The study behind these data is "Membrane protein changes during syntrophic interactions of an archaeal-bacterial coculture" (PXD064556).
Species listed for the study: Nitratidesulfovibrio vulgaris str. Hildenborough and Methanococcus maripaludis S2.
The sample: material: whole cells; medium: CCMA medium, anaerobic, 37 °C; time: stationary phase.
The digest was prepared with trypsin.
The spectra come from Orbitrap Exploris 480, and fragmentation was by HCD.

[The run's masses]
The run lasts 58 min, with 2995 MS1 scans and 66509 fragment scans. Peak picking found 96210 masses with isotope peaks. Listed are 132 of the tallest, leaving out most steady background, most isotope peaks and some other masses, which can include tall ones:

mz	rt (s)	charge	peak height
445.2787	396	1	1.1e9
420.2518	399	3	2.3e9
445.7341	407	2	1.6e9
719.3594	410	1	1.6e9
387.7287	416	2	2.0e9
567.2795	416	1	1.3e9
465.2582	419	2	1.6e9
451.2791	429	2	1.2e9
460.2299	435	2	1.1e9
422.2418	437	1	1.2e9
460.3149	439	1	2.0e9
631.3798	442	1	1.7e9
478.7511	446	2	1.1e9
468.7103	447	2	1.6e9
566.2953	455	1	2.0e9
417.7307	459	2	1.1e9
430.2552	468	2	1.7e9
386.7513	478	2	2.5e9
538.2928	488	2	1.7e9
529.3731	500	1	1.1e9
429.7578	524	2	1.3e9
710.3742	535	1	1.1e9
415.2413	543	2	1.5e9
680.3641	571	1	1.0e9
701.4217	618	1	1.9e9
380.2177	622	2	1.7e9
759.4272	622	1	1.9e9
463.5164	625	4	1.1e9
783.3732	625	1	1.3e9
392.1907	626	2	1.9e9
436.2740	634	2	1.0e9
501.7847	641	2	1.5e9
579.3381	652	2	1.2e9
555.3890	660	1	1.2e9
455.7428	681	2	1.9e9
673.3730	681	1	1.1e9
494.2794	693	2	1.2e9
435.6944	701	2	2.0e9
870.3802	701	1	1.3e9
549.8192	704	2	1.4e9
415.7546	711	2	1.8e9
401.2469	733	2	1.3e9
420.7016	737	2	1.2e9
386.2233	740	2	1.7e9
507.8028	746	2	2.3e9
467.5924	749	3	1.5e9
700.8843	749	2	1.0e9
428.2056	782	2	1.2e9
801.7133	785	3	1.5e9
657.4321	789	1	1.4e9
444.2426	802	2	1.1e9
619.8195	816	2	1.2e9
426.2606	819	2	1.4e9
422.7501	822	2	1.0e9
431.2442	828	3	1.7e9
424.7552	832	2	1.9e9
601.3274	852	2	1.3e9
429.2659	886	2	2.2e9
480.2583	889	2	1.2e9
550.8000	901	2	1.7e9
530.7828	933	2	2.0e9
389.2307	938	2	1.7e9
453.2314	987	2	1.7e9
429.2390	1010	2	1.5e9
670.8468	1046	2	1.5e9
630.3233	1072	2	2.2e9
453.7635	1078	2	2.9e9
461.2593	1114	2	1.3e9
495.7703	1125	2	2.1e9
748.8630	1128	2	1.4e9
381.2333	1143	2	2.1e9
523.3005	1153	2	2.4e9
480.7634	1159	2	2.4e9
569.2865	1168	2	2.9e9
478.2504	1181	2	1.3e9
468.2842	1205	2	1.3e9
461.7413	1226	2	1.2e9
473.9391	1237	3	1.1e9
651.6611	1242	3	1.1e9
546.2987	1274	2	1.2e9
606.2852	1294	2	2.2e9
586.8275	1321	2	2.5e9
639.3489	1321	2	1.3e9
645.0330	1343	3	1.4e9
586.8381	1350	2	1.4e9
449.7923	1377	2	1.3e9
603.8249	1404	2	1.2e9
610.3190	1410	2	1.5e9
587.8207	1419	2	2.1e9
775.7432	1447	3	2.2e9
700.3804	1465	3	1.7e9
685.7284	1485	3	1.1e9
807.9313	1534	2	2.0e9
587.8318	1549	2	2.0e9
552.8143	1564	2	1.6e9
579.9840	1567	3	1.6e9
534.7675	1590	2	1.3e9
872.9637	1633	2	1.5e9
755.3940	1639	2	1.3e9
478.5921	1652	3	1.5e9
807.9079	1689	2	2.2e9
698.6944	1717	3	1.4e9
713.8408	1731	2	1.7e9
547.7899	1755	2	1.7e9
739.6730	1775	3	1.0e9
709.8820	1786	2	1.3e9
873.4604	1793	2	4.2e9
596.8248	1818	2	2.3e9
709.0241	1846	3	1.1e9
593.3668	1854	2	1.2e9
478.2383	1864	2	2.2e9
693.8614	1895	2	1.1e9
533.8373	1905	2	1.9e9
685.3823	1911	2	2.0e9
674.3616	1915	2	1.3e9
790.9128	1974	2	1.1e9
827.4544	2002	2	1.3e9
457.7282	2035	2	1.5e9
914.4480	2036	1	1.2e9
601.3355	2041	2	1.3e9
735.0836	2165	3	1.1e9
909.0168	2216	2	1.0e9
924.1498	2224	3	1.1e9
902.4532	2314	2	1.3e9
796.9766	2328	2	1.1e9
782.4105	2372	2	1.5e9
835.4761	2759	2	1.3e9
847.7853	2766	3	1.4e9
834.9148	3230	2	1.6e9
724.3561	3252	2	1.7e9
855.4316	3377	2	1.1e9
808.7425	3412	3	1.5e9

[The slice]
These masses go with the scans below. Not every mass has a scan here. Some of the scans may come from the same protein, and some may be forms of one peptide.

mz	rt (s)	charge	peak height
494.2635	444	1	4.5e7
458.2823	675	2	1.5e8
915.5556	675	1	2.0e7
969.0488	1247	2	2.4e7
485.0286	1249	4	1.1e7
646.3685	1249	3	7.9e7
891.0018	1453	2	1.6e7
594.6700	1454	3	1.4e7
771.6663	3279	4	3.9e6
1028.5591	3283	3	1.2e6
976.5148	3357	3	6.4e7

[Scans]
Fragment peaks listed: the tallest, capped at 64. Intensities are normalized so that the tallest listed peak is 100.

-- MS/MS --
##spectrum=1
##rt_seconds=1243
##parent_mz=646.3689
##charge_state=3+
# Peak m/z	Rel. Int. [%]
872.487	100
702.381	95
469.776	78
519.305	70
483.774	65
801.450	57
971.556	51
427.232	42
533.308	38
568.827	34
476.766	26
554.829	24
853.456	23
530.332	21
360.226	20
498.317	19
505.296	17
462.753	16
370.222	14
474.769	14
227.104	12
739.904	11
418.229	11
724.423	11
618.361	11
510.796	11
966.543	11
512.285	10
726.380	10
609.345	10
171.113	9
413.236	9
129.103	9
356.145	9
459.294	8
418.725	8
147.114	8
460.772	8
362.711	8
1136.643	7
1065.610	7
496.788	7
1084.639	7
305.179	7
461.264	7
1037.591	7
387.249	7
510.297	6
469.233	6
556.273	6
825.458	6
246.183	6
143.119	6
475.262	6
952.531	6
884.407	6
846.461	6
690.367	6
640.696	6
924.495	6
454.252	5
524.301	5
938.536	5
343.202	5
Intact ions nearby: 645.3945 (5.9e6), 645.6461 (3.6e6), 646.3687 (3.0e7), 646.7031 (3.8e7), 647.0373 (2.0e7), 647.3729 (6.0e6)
Peaks accounted for: 872.487 [y9]; 702.381 [y7]; 483.774 [b8^2]; 801.450 [y8]; 971.556 [y10]; 427.232 [b7^2]; 533.308 [b9^2]; 568.827 [b10^2]; 853.456 [b7]; 530.332 [y5]; 360.226 [y3]; 498.317 [b4]; 370.222 [b3]; 474.769 [b8-18^2]; 227.104 [int. PE]; 739.904 [b14^2]; 418.229 [b7-18^2]; 618.361 [b11^2]; 966.543 [b8]; 171.113 [int. VA]; 129.103 [y1-18]; 356.145 [int. PEE]; 459.294 [y4]; 147.114 [y1]; 362.711 [b6^2]; 1136.643 [b10]; 1065.610 [b9]; 1084.639 [y11]; 469.233 [int. PEEI]; 825.458 [a7]; 246.183 [y2]; 143.119 [int. VA-28]; 475.262 [b8-17^2]; 846.461 [b16^2]; 640.696 [prec-17^3]; 524.301 [b9-18^2]; 343.202 [y3-17]
Rank 1: RVNKPEEIVAVGDAVNVK
Probability correct: 99%
From: Ribosomal protein S1, putative (DVU_1469, Q72C15, Nitratidesulfovibrio vulgaris)

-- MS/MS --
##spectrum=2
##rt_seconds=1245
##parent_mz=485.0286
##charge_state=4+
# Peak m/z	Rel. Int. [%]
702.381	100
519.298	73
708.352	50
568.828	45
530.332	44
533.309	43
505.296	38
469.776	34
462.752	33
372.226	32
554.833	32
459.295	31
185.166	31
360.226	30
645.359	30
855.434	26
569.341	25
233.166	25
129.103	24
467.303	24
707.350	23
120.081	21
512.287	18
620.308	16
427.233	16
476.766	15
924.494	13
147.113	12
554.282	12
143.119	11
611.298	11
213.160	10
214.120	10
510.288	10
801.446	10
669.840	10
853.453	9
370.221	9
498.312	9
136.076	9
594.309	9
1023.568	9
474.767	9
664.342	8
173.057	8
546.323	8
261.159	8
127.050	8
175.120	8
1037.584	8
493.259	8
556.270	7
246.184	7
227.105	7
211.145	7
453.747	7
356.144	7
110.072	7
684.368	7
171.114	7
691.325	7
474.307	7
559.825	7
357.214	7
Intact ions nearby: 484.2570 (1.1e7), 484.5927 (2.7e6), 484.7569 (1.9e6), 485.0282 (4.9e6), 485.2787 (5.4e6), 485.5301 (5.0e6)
Same neutral mass as scan 1, at another charge and at about the same time. Shared peaks include scan 1's b10^2, y1, y2, y3, y4, y5, y7 and y8.
Peaks accounted for: 702.381 [y7]; 568.828 [b10^2]; 530.332 [y5]; 533.309 [b9^2]; 459.295 [y4]; 360.226 [y3]; 645.359 [y6]; 129.103 [y1-18]; 427.233 [b7^2]; 147.113 [y1]; 801.446 [y8]; 853.453 [b7]; 370.221 [b3]; 498.312 [b4]; 474.767 [b8-18^2]; 246.184 [y2]; 356.144 [int. PEE]; 684.368 [y7-18]; 559.825 [b10-18^2]
Rank 1: RVNKPEEIVAVGDAVNVK
Probability correct: 99%
From: Ribosomal protein S1, putative (DVU_1469, Q72C15, Nitratidesulfovibrio vulgaris)

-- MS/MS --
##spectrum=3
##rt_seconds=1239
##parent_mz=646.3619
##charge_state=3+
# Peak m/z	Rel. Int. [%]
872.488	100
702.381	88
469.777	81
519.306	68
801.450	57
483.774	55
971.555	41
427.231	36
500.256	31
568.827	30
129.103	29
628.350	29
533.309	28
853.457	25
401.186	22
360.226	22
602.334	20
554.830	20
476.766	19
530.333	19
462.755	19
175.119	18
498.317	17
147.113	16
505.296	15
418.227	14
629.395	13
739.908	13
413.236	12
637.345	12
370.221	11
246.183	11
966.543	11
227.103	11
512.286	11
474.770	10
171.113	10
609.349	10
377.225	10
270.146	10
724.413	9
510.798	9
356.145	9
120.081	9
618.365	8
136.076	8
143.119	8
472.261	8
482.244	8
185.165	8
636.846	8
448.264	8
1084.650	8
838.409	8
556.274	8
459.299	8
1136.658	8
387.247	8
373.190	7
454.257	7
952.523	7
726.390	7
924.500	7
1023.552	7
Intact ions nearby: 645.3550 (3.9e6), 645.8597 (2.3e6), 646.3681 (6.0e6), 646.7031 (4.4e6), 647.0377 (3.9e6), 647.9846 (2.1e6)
The same precursor as scan 1 and at about the same time. The peaks in common include that scan's y3, y4, y5, y7, y8, y9, y10 and y11.
Peaks accounted for: 872.488 [y9]; 702.381 [y7]; 801.450 [y8]; 483.774 [b8^2]; 971.555 [y10]; 427.231 [b7^2]; 568.827 [b10^2]; 129.103 [y1-18]; 533.309 [b9^2]; 853.457 [b7]; 360.226 [y3]; 530.333 [y5]; 498.317 [b4]; 147.113 [y1]; 418.227 [b7-18^2]; 739.908 [b14^2]; 370.221 [b3]; 246.183 [y2]; 966.543 [b8]; 227.103 [int. PE]; 474.770 [b8-18^2]; 171.113 [int. VA]; 724.413 [b6]; 356.145 [int. PEE]; 120.081 [b2-17^2]; 618.365 [b11^2]; 143.119 [int. VA-28]; 1084.650 [y11]; 459.299 [y4]
Rank 1: RVNKPEEIVAVGDAVNVK
Probability correct: 90%
From: Ribosomal protein S1, putative (DVU_1469, Q72C15, Nitratidesulfovibrio vulgaris)

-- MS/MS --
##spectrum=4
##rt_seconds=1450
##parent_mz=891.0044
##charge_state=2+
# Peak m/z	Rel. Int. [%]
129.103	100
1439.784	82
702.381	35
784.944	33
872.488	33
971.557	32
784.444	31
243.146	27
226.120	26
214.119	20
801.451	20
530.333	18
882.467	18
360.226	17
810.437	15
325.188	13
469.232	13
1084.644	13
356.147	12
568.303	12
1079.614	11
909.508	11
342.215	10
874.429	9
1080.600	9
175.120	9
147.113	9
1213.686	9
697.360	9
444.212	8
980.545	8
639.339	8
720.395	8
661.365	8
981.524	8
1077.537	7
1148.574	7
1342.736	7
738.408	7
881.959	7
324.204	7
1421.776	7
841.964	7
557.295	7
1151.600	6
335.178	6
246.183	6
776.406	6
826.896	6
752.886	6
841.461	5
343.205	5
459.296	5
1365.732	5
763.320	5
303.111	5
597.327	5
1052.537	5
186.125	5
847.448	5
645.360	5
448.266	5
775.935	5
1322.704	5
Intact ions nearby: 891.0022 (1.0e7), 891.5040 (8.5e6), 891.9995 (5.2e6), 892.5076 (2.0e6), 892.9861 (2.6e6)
Against scan 3, the neutral mass is about 156.07 Da lighter. The peaks in common include scan 3's y3, y4, y5, y7, y8, y9, y10 and y11.
Peaks accounted for: 129.103 [y1-18]; 1439.784 [y14]; 702.381 [y7]; 784.944 [y15^2 iso1]; 872.488 [y9]; 971.557 [y10]; 784.444 [y15^2]; 243.146 [int. NK]; 214.119 [b2]; 801.451 [y8]; 530.333 [y5]; 360.226 [y3]; 810.437 [b7]; 325.188 [b3-17]; 469.232 [int. PEEI]; 1084.644 [y11]; 356.147 [int. PEE]; 568.303 [int. PEEIV]; 1079.614 [b10]; 909.508 [b8]; 342.215 [b3]; 147.113 [y1]; 1213.686 [y12]; 697.360 [b6]; 980.545 [b9]; 639.339 [int. PEEIVA]; 720.395 [y14^2]; 1342.736 [y13]; 324.204 [b3-18]; 1421.776 [b14]; 841.964 [y16^2 iso1]; 246.183 [y2]; 841.461 [y16^2]; 459.296 [y4]; 186.125 [a2]; 645.360 [y6]; 775.935 [y15-17^2]; 1322.704 [b13]
Rank 1: VNKPEEIVAVGDAVNVK
Probability correct: 99%
From: Ribosomal protein S1, putative (DVU_1469, Q72C15, Nitratidesulfovibrio vulgaris)

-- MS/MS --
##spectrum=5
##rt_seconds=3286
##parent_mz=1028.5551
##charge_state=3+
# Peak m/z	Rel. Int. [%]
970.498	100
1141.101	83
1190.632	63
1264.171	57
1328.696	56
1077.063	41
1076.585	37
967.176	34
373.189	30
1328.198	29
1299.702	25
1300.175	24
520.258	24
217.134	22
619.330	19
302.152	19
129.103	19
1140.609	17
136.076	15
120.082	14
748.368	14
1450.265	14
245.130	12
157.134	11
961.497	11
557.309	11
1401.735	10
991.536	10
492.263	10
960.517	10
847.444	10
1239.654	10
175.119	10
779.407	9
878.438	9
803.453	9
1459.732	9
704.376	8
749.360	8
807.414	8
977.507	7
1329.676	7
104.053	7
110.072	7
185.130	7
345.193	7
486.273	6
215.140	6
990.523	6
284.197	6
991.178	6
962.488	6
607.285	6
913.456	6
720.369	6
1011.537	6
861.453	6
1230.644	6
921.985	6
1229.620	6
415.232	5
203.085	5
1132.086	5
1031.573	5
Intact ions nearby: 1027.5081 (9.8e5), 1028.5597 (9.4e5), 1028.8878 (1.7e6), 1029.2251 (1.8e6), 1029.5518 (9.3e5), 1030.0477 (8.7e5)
Peaks accounted for: 970.498 [y17^2]; 1141.101 [y20^2]; 1190.632 [y21^2]; 1264.171 [y22^2]; 1328.696 [y24^2 iso1]; 1076.585 [y19^2]; 967.176 [y26^3]; 373.189 [int. APFG]; 1328.198 [y24^2]; 1299.702 [y23^2]; 520.258 [int. PFGAF]; 217.134 [int. PF-28]; 619.330 [int. PFGAFV]; 302.152 [int. PFG]; 120.082 [imm(F)]; 1450.265 [y26^2]; 245.130 [int. PF]; 157.134 [a2]; 961.497 [y17-18^2]; 557.309 [b6]; 1401.735 [y25^2]; 175.119 [y1]; 779.407 [y13^2]; 803.453 [b8]; 704.376 [b7]; 104.053 [imm(M)]; 110.072 [imm(H)]; 185.130 [b2]; 486.273 [b5]; 913.456 [y16-17^2]; 921.985 [y16^2]; 1132.086 [y20-18^2]; 1031.573 [b10]
Rank 1: LAPFGAFVEVLPGVEGLVHVSEMSWTRR
Probability correct: 90%
From: Ribosomal protein S1, putative (DVU_1469, Q72C15, Nitratidesulfovibrio vulgaris)

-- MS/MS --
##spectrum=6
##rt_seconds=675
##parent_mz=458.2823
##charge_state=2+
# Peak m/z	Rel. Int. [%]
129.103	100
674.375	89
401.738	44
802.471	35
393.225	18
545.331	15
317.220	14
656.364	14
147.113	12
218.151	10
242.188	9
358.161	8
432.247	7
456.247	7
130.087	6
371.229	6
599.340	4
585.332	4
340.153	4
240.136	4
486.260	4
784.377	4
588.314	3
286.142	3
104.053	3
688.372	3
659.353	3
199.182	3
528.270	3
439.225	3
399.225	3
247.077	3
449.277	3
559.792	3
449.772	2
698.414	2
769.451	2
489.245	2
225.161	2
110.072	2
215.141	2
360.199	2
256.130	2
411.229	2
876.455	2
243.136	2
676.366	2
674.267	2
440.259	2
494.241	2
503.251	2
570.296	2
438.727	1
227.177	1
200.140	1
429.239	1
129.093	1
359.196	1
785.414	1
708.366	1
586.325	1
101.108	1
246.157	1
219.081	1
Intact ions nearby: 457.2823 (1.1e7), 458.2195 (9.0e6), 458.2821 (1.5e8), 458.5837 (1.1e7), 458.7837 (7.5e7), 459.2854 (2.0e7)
Peaks accounted for: 129.103 [y1-18]; 674.375 [y6]; 401.738 [y7^2]; 802.471 [y7]; 393.225 [y7-17^2]; 545.331 [y5]; 317.220 [y3]; 656.364 [y6-18]; 147.113 [y1]; 218.151 [y2]; 242.188 [b2]; 358.161 [int. ELD]; 432.247 [y4]; 130.087 [y1-17]; 371.229 [b3]; 599.340 [b5]; 340.153 [int. ELD-18]; 486.260 [int. KELD]; 286.142 [int. DVA]; 399.225 [int. LDVA]; 449.277 [prec-18^2]; 449.772 [prec-17^2]; 698.414 [b6]; 769.451 [b7]; 225.161 [b2-17]; 215.141 [int. EL-28]; 243.136 [int. EL]; 200.140 [y2-18]; 101.108 [imm(K)]
Rank 1: IKELDVAK
Probability correct: 99%
From: Ribosomal protein S1, putative (DVU_1469, Q72C15, Nitratidesulfovibrio vulgaris)
Likely also present: GSLAVEGGAR (2+, m/z 458.75): 246.157 [y2]; 360.199 [y4]; 489.245 [y5]; 588.314 [y6]; 659.353 [y7]

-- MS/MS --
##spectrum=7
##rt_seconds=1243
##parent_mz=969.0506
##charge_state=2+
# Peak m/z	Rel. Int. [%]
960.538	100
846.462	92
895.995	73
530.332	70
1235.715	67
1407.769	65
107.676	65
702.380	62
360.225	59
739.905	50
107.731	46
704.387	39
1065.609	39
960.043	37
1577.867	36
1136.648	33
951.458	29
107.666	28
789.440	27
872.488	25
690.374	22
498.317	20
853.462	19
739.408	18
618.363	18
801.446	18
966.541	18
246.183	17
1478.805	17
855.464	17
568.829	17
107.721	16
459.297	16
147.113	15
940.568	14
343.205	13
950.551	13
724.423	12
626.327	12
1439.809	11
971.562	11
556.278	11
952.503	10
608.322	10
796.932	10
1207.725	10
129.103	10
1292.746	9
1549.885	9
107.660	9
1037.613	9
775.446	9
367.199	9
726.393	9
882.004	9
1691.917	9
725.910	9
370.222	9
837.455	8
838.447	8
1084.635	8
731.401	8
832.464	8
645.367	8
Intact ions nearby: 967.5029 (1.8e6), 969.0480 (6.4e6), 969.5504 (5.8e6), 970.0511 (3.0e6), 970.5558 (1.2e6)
Same neutral mass as scan 2, in a different charge state and at about the same time. Recurring here: that scan's y1, y2, y3, y4, y5, y6, y7 and y8.
Peaks accounted for: 960.538 [prec-17^2]; 846.462 [b16^2]; 895.995 [b17^2]; 530.332 [y5]; 1235.715 [b11]; 1407.769 [b13]; 702.380 [y7]; 360.225 [y3]; 739.905 [b14^2]; 704.387 [b13^2]; 1065.609 [b9]; 960.043 [prec-18^2]; 1577.867 [b15]; 1136.648 [b10]; 789.440 [b15^2]; 872.488 [y9]; 498.317 [b4]; 853.462 [b7]; 618.363 [b11^2]; 801.446 [y8]; 966.541 [b8]; 246.183 [y2]; 1478.805 [b14]; 855.464 [y9-17]; 568.829 [b10^2]; 459.297 [y4]; 147.113 [y1]; 971.562 [y10]; 1207.725 [a11]; 129.103 [y1-18]; 1292.746 [b12]; 1549.885 [a15]; 1037.613 [a9]; 775.446 [y15-18^2]; 882.004 [y17-18^2]; 1691.917 [b16]; 370.222 [b3]; 837.455 [b16-18^2]; 1084.635 [y11]; 731.401 [b14-17^2]; 832.464 [y16-18^2]; 645.367 [y6]
Rank 1: RVNKPEEIVAVGDAVNVK
Probability correct: 99%
From: Ribosomal protein S1, putative (DVU_1469, Q72C15, Nitratidesulfovibrio vulgaris)

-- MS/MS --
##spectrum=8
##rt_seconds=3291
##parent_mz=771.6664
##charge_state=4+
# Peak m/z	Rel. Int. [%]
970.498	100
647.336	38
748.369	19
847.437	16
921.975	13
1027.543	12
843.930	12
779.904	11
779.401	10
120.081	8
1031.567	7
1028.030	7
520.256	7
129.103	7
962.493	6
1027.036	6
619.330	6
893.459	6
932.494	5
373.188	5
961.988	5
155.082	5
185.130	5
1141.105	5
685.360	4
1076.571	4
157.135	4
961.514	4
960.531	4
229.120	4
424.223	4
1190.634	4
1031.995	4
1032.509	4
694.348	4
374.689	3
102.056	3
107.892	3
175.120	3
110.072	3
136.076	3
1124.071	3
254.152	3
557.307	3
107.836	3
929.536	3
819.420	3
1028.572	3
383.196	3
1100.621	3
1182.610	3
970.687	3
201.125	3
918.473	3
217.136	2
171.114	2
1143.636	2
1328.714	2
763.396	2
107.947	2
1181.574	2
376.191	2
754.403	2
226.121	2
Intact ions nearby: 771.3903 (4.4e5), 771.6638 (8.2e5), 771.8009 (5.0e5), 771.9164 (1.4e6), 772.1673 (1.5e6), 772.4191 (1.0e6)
The same neutral mass as scan 5, at another charge and at about the same time. The peaks in common include scan 5's b10, y1, y13^2, y16^2, y17^2, y19^2, y20^2 and y21^2.
Peaks accounted for: 970.498 [y17^2]; 647.336 [y17^3]; 921.975 [y16^2]; 1027.543 [y18^2 iso1]; 843.930 [y14^2]; 779.904 [y13^2 iso1]; 779.401 [y13^2]; 120.081 [imm(F)]; 1031.567 [b10]; 520.256 [int. PFGAF]; 962.493 [y17-17^2 iso1]; 1027.036 [y18^2]; 619.330 [int. PFGAFV]; 893.459 [y15^2]; 932.494 [b9]; 373.188 [int. APFG]; 961.988 [y17-17^2]; 155.082 [int. PG]; 185.130 [b2]; 1141.105 [y20^2]; 685.360 [y11-18^2]; 1076.571 [y19^2]; 157.135 [a2]; 229.120 [int. VE]; 1190.634 [y21^2]; 694.348 [y11^2]; 102.056 [imm(E)]; 175.120 [y1]; 110.072 [imm(H)]; 254.152 [int. PGV]; 557.307 [b6]; 383.196 [int. PGVE]; 201.125 [int. VE-28]; 171.114 [int. GL]; 376.191 [int. FVE]
Rank 1: LAPFGAFVEVLPGVEGLVHVSEMSWTRR
Probability correct: 90%
From: Ribosomal protein S1, putative (DVU_1469, Q72C15, Nitratidesulfovibrio vulgaris)

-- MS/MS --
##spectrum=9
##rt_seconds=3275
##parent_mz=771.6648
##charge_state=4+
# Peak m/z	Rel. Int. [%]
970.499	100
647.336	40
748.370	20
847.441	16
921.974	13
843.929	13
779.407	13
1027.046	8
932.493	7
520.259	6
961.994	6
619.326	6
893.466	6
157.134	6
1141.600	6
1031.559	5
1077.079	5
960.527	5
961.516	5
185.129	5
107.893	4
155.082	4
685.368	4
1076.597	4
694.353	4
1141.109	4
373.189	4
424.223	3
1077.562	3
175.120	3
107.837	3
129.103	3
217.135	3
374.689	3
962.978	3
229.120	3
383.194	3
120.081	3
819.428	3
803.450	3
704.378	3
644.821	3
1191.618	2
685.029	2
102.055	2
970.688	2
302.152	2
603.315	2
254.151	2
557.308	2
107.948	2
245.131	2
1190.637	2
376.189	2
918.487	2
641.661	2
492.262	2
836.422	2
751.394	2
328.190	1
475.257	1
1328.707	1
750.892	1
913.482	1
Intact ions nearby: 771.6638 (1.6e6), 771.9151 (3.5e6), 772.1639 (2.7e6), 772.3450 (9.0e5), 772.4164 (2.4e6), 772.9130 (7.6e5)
The same precursor as scan 8 and at about the same time. The peaks in common include scan 8's y14^2, y15^2, y16^2, y17^2, y17^3, y18^2, y20^2 and y21^2.
Peaks accounted for: 970.499 [y17^2]; 647.336 [y17^3]; 921.974 [y16^2]; 843.929 [y14^2]; 779.407 [y13^2]; 1027.046 [y18^2]; 932.493 [b9]; 520.259 [int. PFGAF]; 961.994 [y17-17^2]; 619.326 [int. PFGAFV]; 893.466 [y15^2]; 157.134 [a2]; 1031.559 [b10]; 185.129 [b2]; 155.082 [int. PG]; 685.368 [y18^3 iso1]; 694.353 [y11^2]; 1141.109 [y20^2]; 373.189 [int. APFG]; 175.120 [y1]; 217.135 [int. PF-28]; 229.120 [int. VE]; 383.194 [int. PGVE]; 120.081 [imm(F)]; 803.450 [b8]; 704.378 [b7]; 644.821 [y10^2]; 685.029 [y18^3]; 102.055 [imm(E)]; 302.152 [int. PFG]; 254.151 [int. PGV]; 557.308 [b6]; 245.131 [int. PF]; 1190.637 [y21^2]; 376.189 [int. FVE]; 836.422 [y6]; 751.394 [y12^2 iso1]; 328.190 [int. VEV]; 475.257 [int. FVEV]; 750.892 [y12^2]
Rank 1: LAPFGAFVEVLPGVEGLVHVSEMSWTRR
Probability correct: 99%
From: Ribosomal protein S1, putative (DVU_1469, Q72C15, Nitratidesulfovibrio vulgaris)

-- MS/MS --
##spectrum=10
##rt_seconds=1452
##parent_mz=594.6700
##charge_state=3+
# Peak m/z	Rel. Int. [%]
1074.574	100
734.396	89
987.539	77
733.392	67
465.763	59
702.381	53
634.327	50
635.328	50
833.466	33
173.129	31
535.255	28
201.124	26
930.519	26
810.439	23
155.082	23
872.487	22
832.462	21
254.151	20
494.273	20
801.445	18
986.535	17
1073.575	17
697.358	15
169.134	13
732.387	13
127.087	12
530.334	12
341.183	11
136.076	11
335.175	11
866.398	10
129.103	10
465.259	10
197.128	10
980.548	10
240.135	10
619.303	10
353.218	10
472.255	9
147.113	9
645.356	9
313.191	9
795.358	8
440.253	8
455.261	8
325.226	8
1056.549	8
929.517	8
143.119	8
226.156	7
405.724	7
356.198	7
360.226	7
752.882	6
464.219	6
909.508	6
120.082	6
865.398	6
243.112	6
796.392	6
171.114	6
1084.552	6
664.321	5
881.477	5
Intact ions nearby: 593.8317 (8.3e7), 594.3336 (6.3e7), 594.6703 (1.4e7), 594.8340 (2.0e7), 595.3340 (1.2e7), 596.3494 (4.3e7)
Peaks accounted for: 702.381 [y7]; 810.439 [b7]; 872.487 [y9]; 832.462 [y16-18^2]; 801.445 [y8]; 697.358 [b6]; 530.334 [y5]; 129.103 [y1-18]; 980.548 [b9]; 147.113 [y1]; 645.356 [y6]; 455.261 [b8^2]; 405.724 [b7^2]; 360.226 [y3]; 909.508 [b8]
Rank 1: VNKPEEIVAVGDAVNVK selected as M+1
Probability correct: 99%
From: Ribosomal protein S1, putative (DVU_1469, Q72C15, Nitratidesulfovibrio vulgaris)

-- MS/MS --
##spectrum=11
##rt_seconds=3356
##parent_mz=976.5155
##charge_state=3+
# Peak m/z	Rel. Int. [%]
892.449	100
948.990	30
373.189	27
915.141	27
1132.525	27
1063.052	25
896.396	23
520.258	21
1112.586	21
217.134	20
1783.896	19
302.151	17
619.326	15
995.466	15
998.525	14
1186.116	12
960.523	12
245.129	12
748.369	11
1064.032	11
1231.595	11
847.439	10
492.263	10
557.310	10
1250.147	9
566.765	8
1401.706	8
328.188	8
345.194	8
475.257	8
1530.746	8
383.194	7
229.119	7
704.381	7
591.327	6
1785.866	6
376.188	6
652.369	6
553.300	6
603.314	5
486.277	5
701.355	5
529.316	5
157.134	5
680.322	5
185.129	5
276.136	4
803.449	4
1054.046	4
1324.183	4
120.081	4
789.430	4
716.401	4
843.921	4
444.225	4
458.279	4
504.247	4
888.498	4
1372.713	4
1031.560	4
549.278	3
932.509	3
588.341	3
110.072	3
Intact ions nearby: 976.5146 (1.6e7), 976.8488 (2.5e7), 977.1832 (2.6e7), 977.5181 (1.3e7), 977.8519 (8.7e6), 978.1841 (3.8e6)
Against scan 9, this peptide measures about 156.11 Da lighter. Shared peaks include scan 9's b2, b6, b7, b8 and b10. Shifted by that mass, divided by the ion's charge: that scan's y6 to 680.322 (y5 here), y10^2 to 566.765 (y9^2 here), y13^2 to 701.355 (y12^2 here), y16^2 to 843.921 (y15^2 here), y17^2 to 892.449 (y16^2 here).
Peaks accounted for: 892.449 [y16^2]; 948.990 [y17^2]; 373.189 [int. APFG]; 915.141 [y25^3]; 1132.525 [y9]; 1063.052 [y19^2]; 896.396 [y7]; 520.258 [int. PFGAF]; 1112.586 [y20^2]; 217.134 [int. PF-28]; 1783.896 [y16]; 302.151 [int. PFG]; 619.326 [int. PFGAFV]; 995.466 [y8]; 998.525 [y18^2]; 1186.116 [y21^2]; 245.129 [int. PF]; 1231.595 [y10]; 557.310 [b6]; 1250.147 [y23^2]; 566.765 [y9^2]; 1401.706 [y12]; 328.188 [int. VEV]; 475.257 [int. FVEV]; 1530.746 [y13]; 383.194 [int. PGVE]; 229.119 [int. VE]; 704.381 [b7]; 376.188 [int. FVE]; 553.300 [int. PGVEGL]; 486.277 [b5]; 701.355 [y12^2]; 529.316 [a6]; 157.134 [a2]; 680.322 [y5]; 185.129 [b2]; 276.136 [int. FGA]; 803.449 [b8]; 1054.046 [y19-18^2]; 120.081 [imm(F)]; 843.921 [y15^2]; 458.279 [a5]; 1031.560 [b10]; 549.278 [y4]; 110.072 [imm(H)]
Rank 1: LAPFGAFVEVLPGVEGLVHVSEMSWTR
Probability correct: 99%
From: Ribosomal protein S1, putative (DVU_1469, Q72C15, Nitratidesulfovibrio vulgaris)

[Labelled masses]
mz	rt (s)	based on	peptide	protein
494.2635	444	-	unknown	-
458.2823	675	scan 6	IKELDVAK	Ribosomal protein S1, putative (Q72C15)
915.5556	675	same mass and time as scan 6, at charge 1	IKELDVAK	Ribosomal protein S1, putative (Q72C15)
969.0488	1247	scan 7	RVNKPEEIVAVGDAVNVK	Ribosomal protein S1, putative (Q72C15)
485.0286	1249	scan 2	RVNKPEEIVAVGDAVNVK	Ribosomal protein S1, putative (Q72C15)
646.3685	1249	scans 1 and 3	RVNKPEEIVAVGDAVNVK	Ribosomal protein S1, putative (Q72C15)
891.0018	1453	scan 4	VNKPEEIVAVGDAVNVK	Ribosomal protein S1, putative (Q72C15)
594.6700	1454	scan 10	VNKPEEIVAVGDAVNVK selected as M+1	Ribosomal protein S1, putative (Q72C15)
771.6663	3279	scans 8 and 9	LAPFGAFVEVLPGVEGLVHVSEMSWTRR	Ribosomal protein S1, putative (Q72C15)
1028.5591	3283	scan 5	LAPFGAFVEVLPGVEGLVHVSEMSWTRR	Ribosomal protein S1, putative (Q72C15)
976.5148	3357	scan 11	LAPFGAFVEVLPGVEGLVHVSEMSWTR	Ribosomal protein S1, putative (Q72C15)

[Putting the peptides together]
- Scans 1, 2, 3, 4, 5, 6, 7, 8, 9, 10 and 11: 5 peptides of Ribosomal protein S1, putative (DVU_1469, Q72C15, Nitratidesulfovibrio vulgaris). These scans cover residues 302-354 of its 487 residues.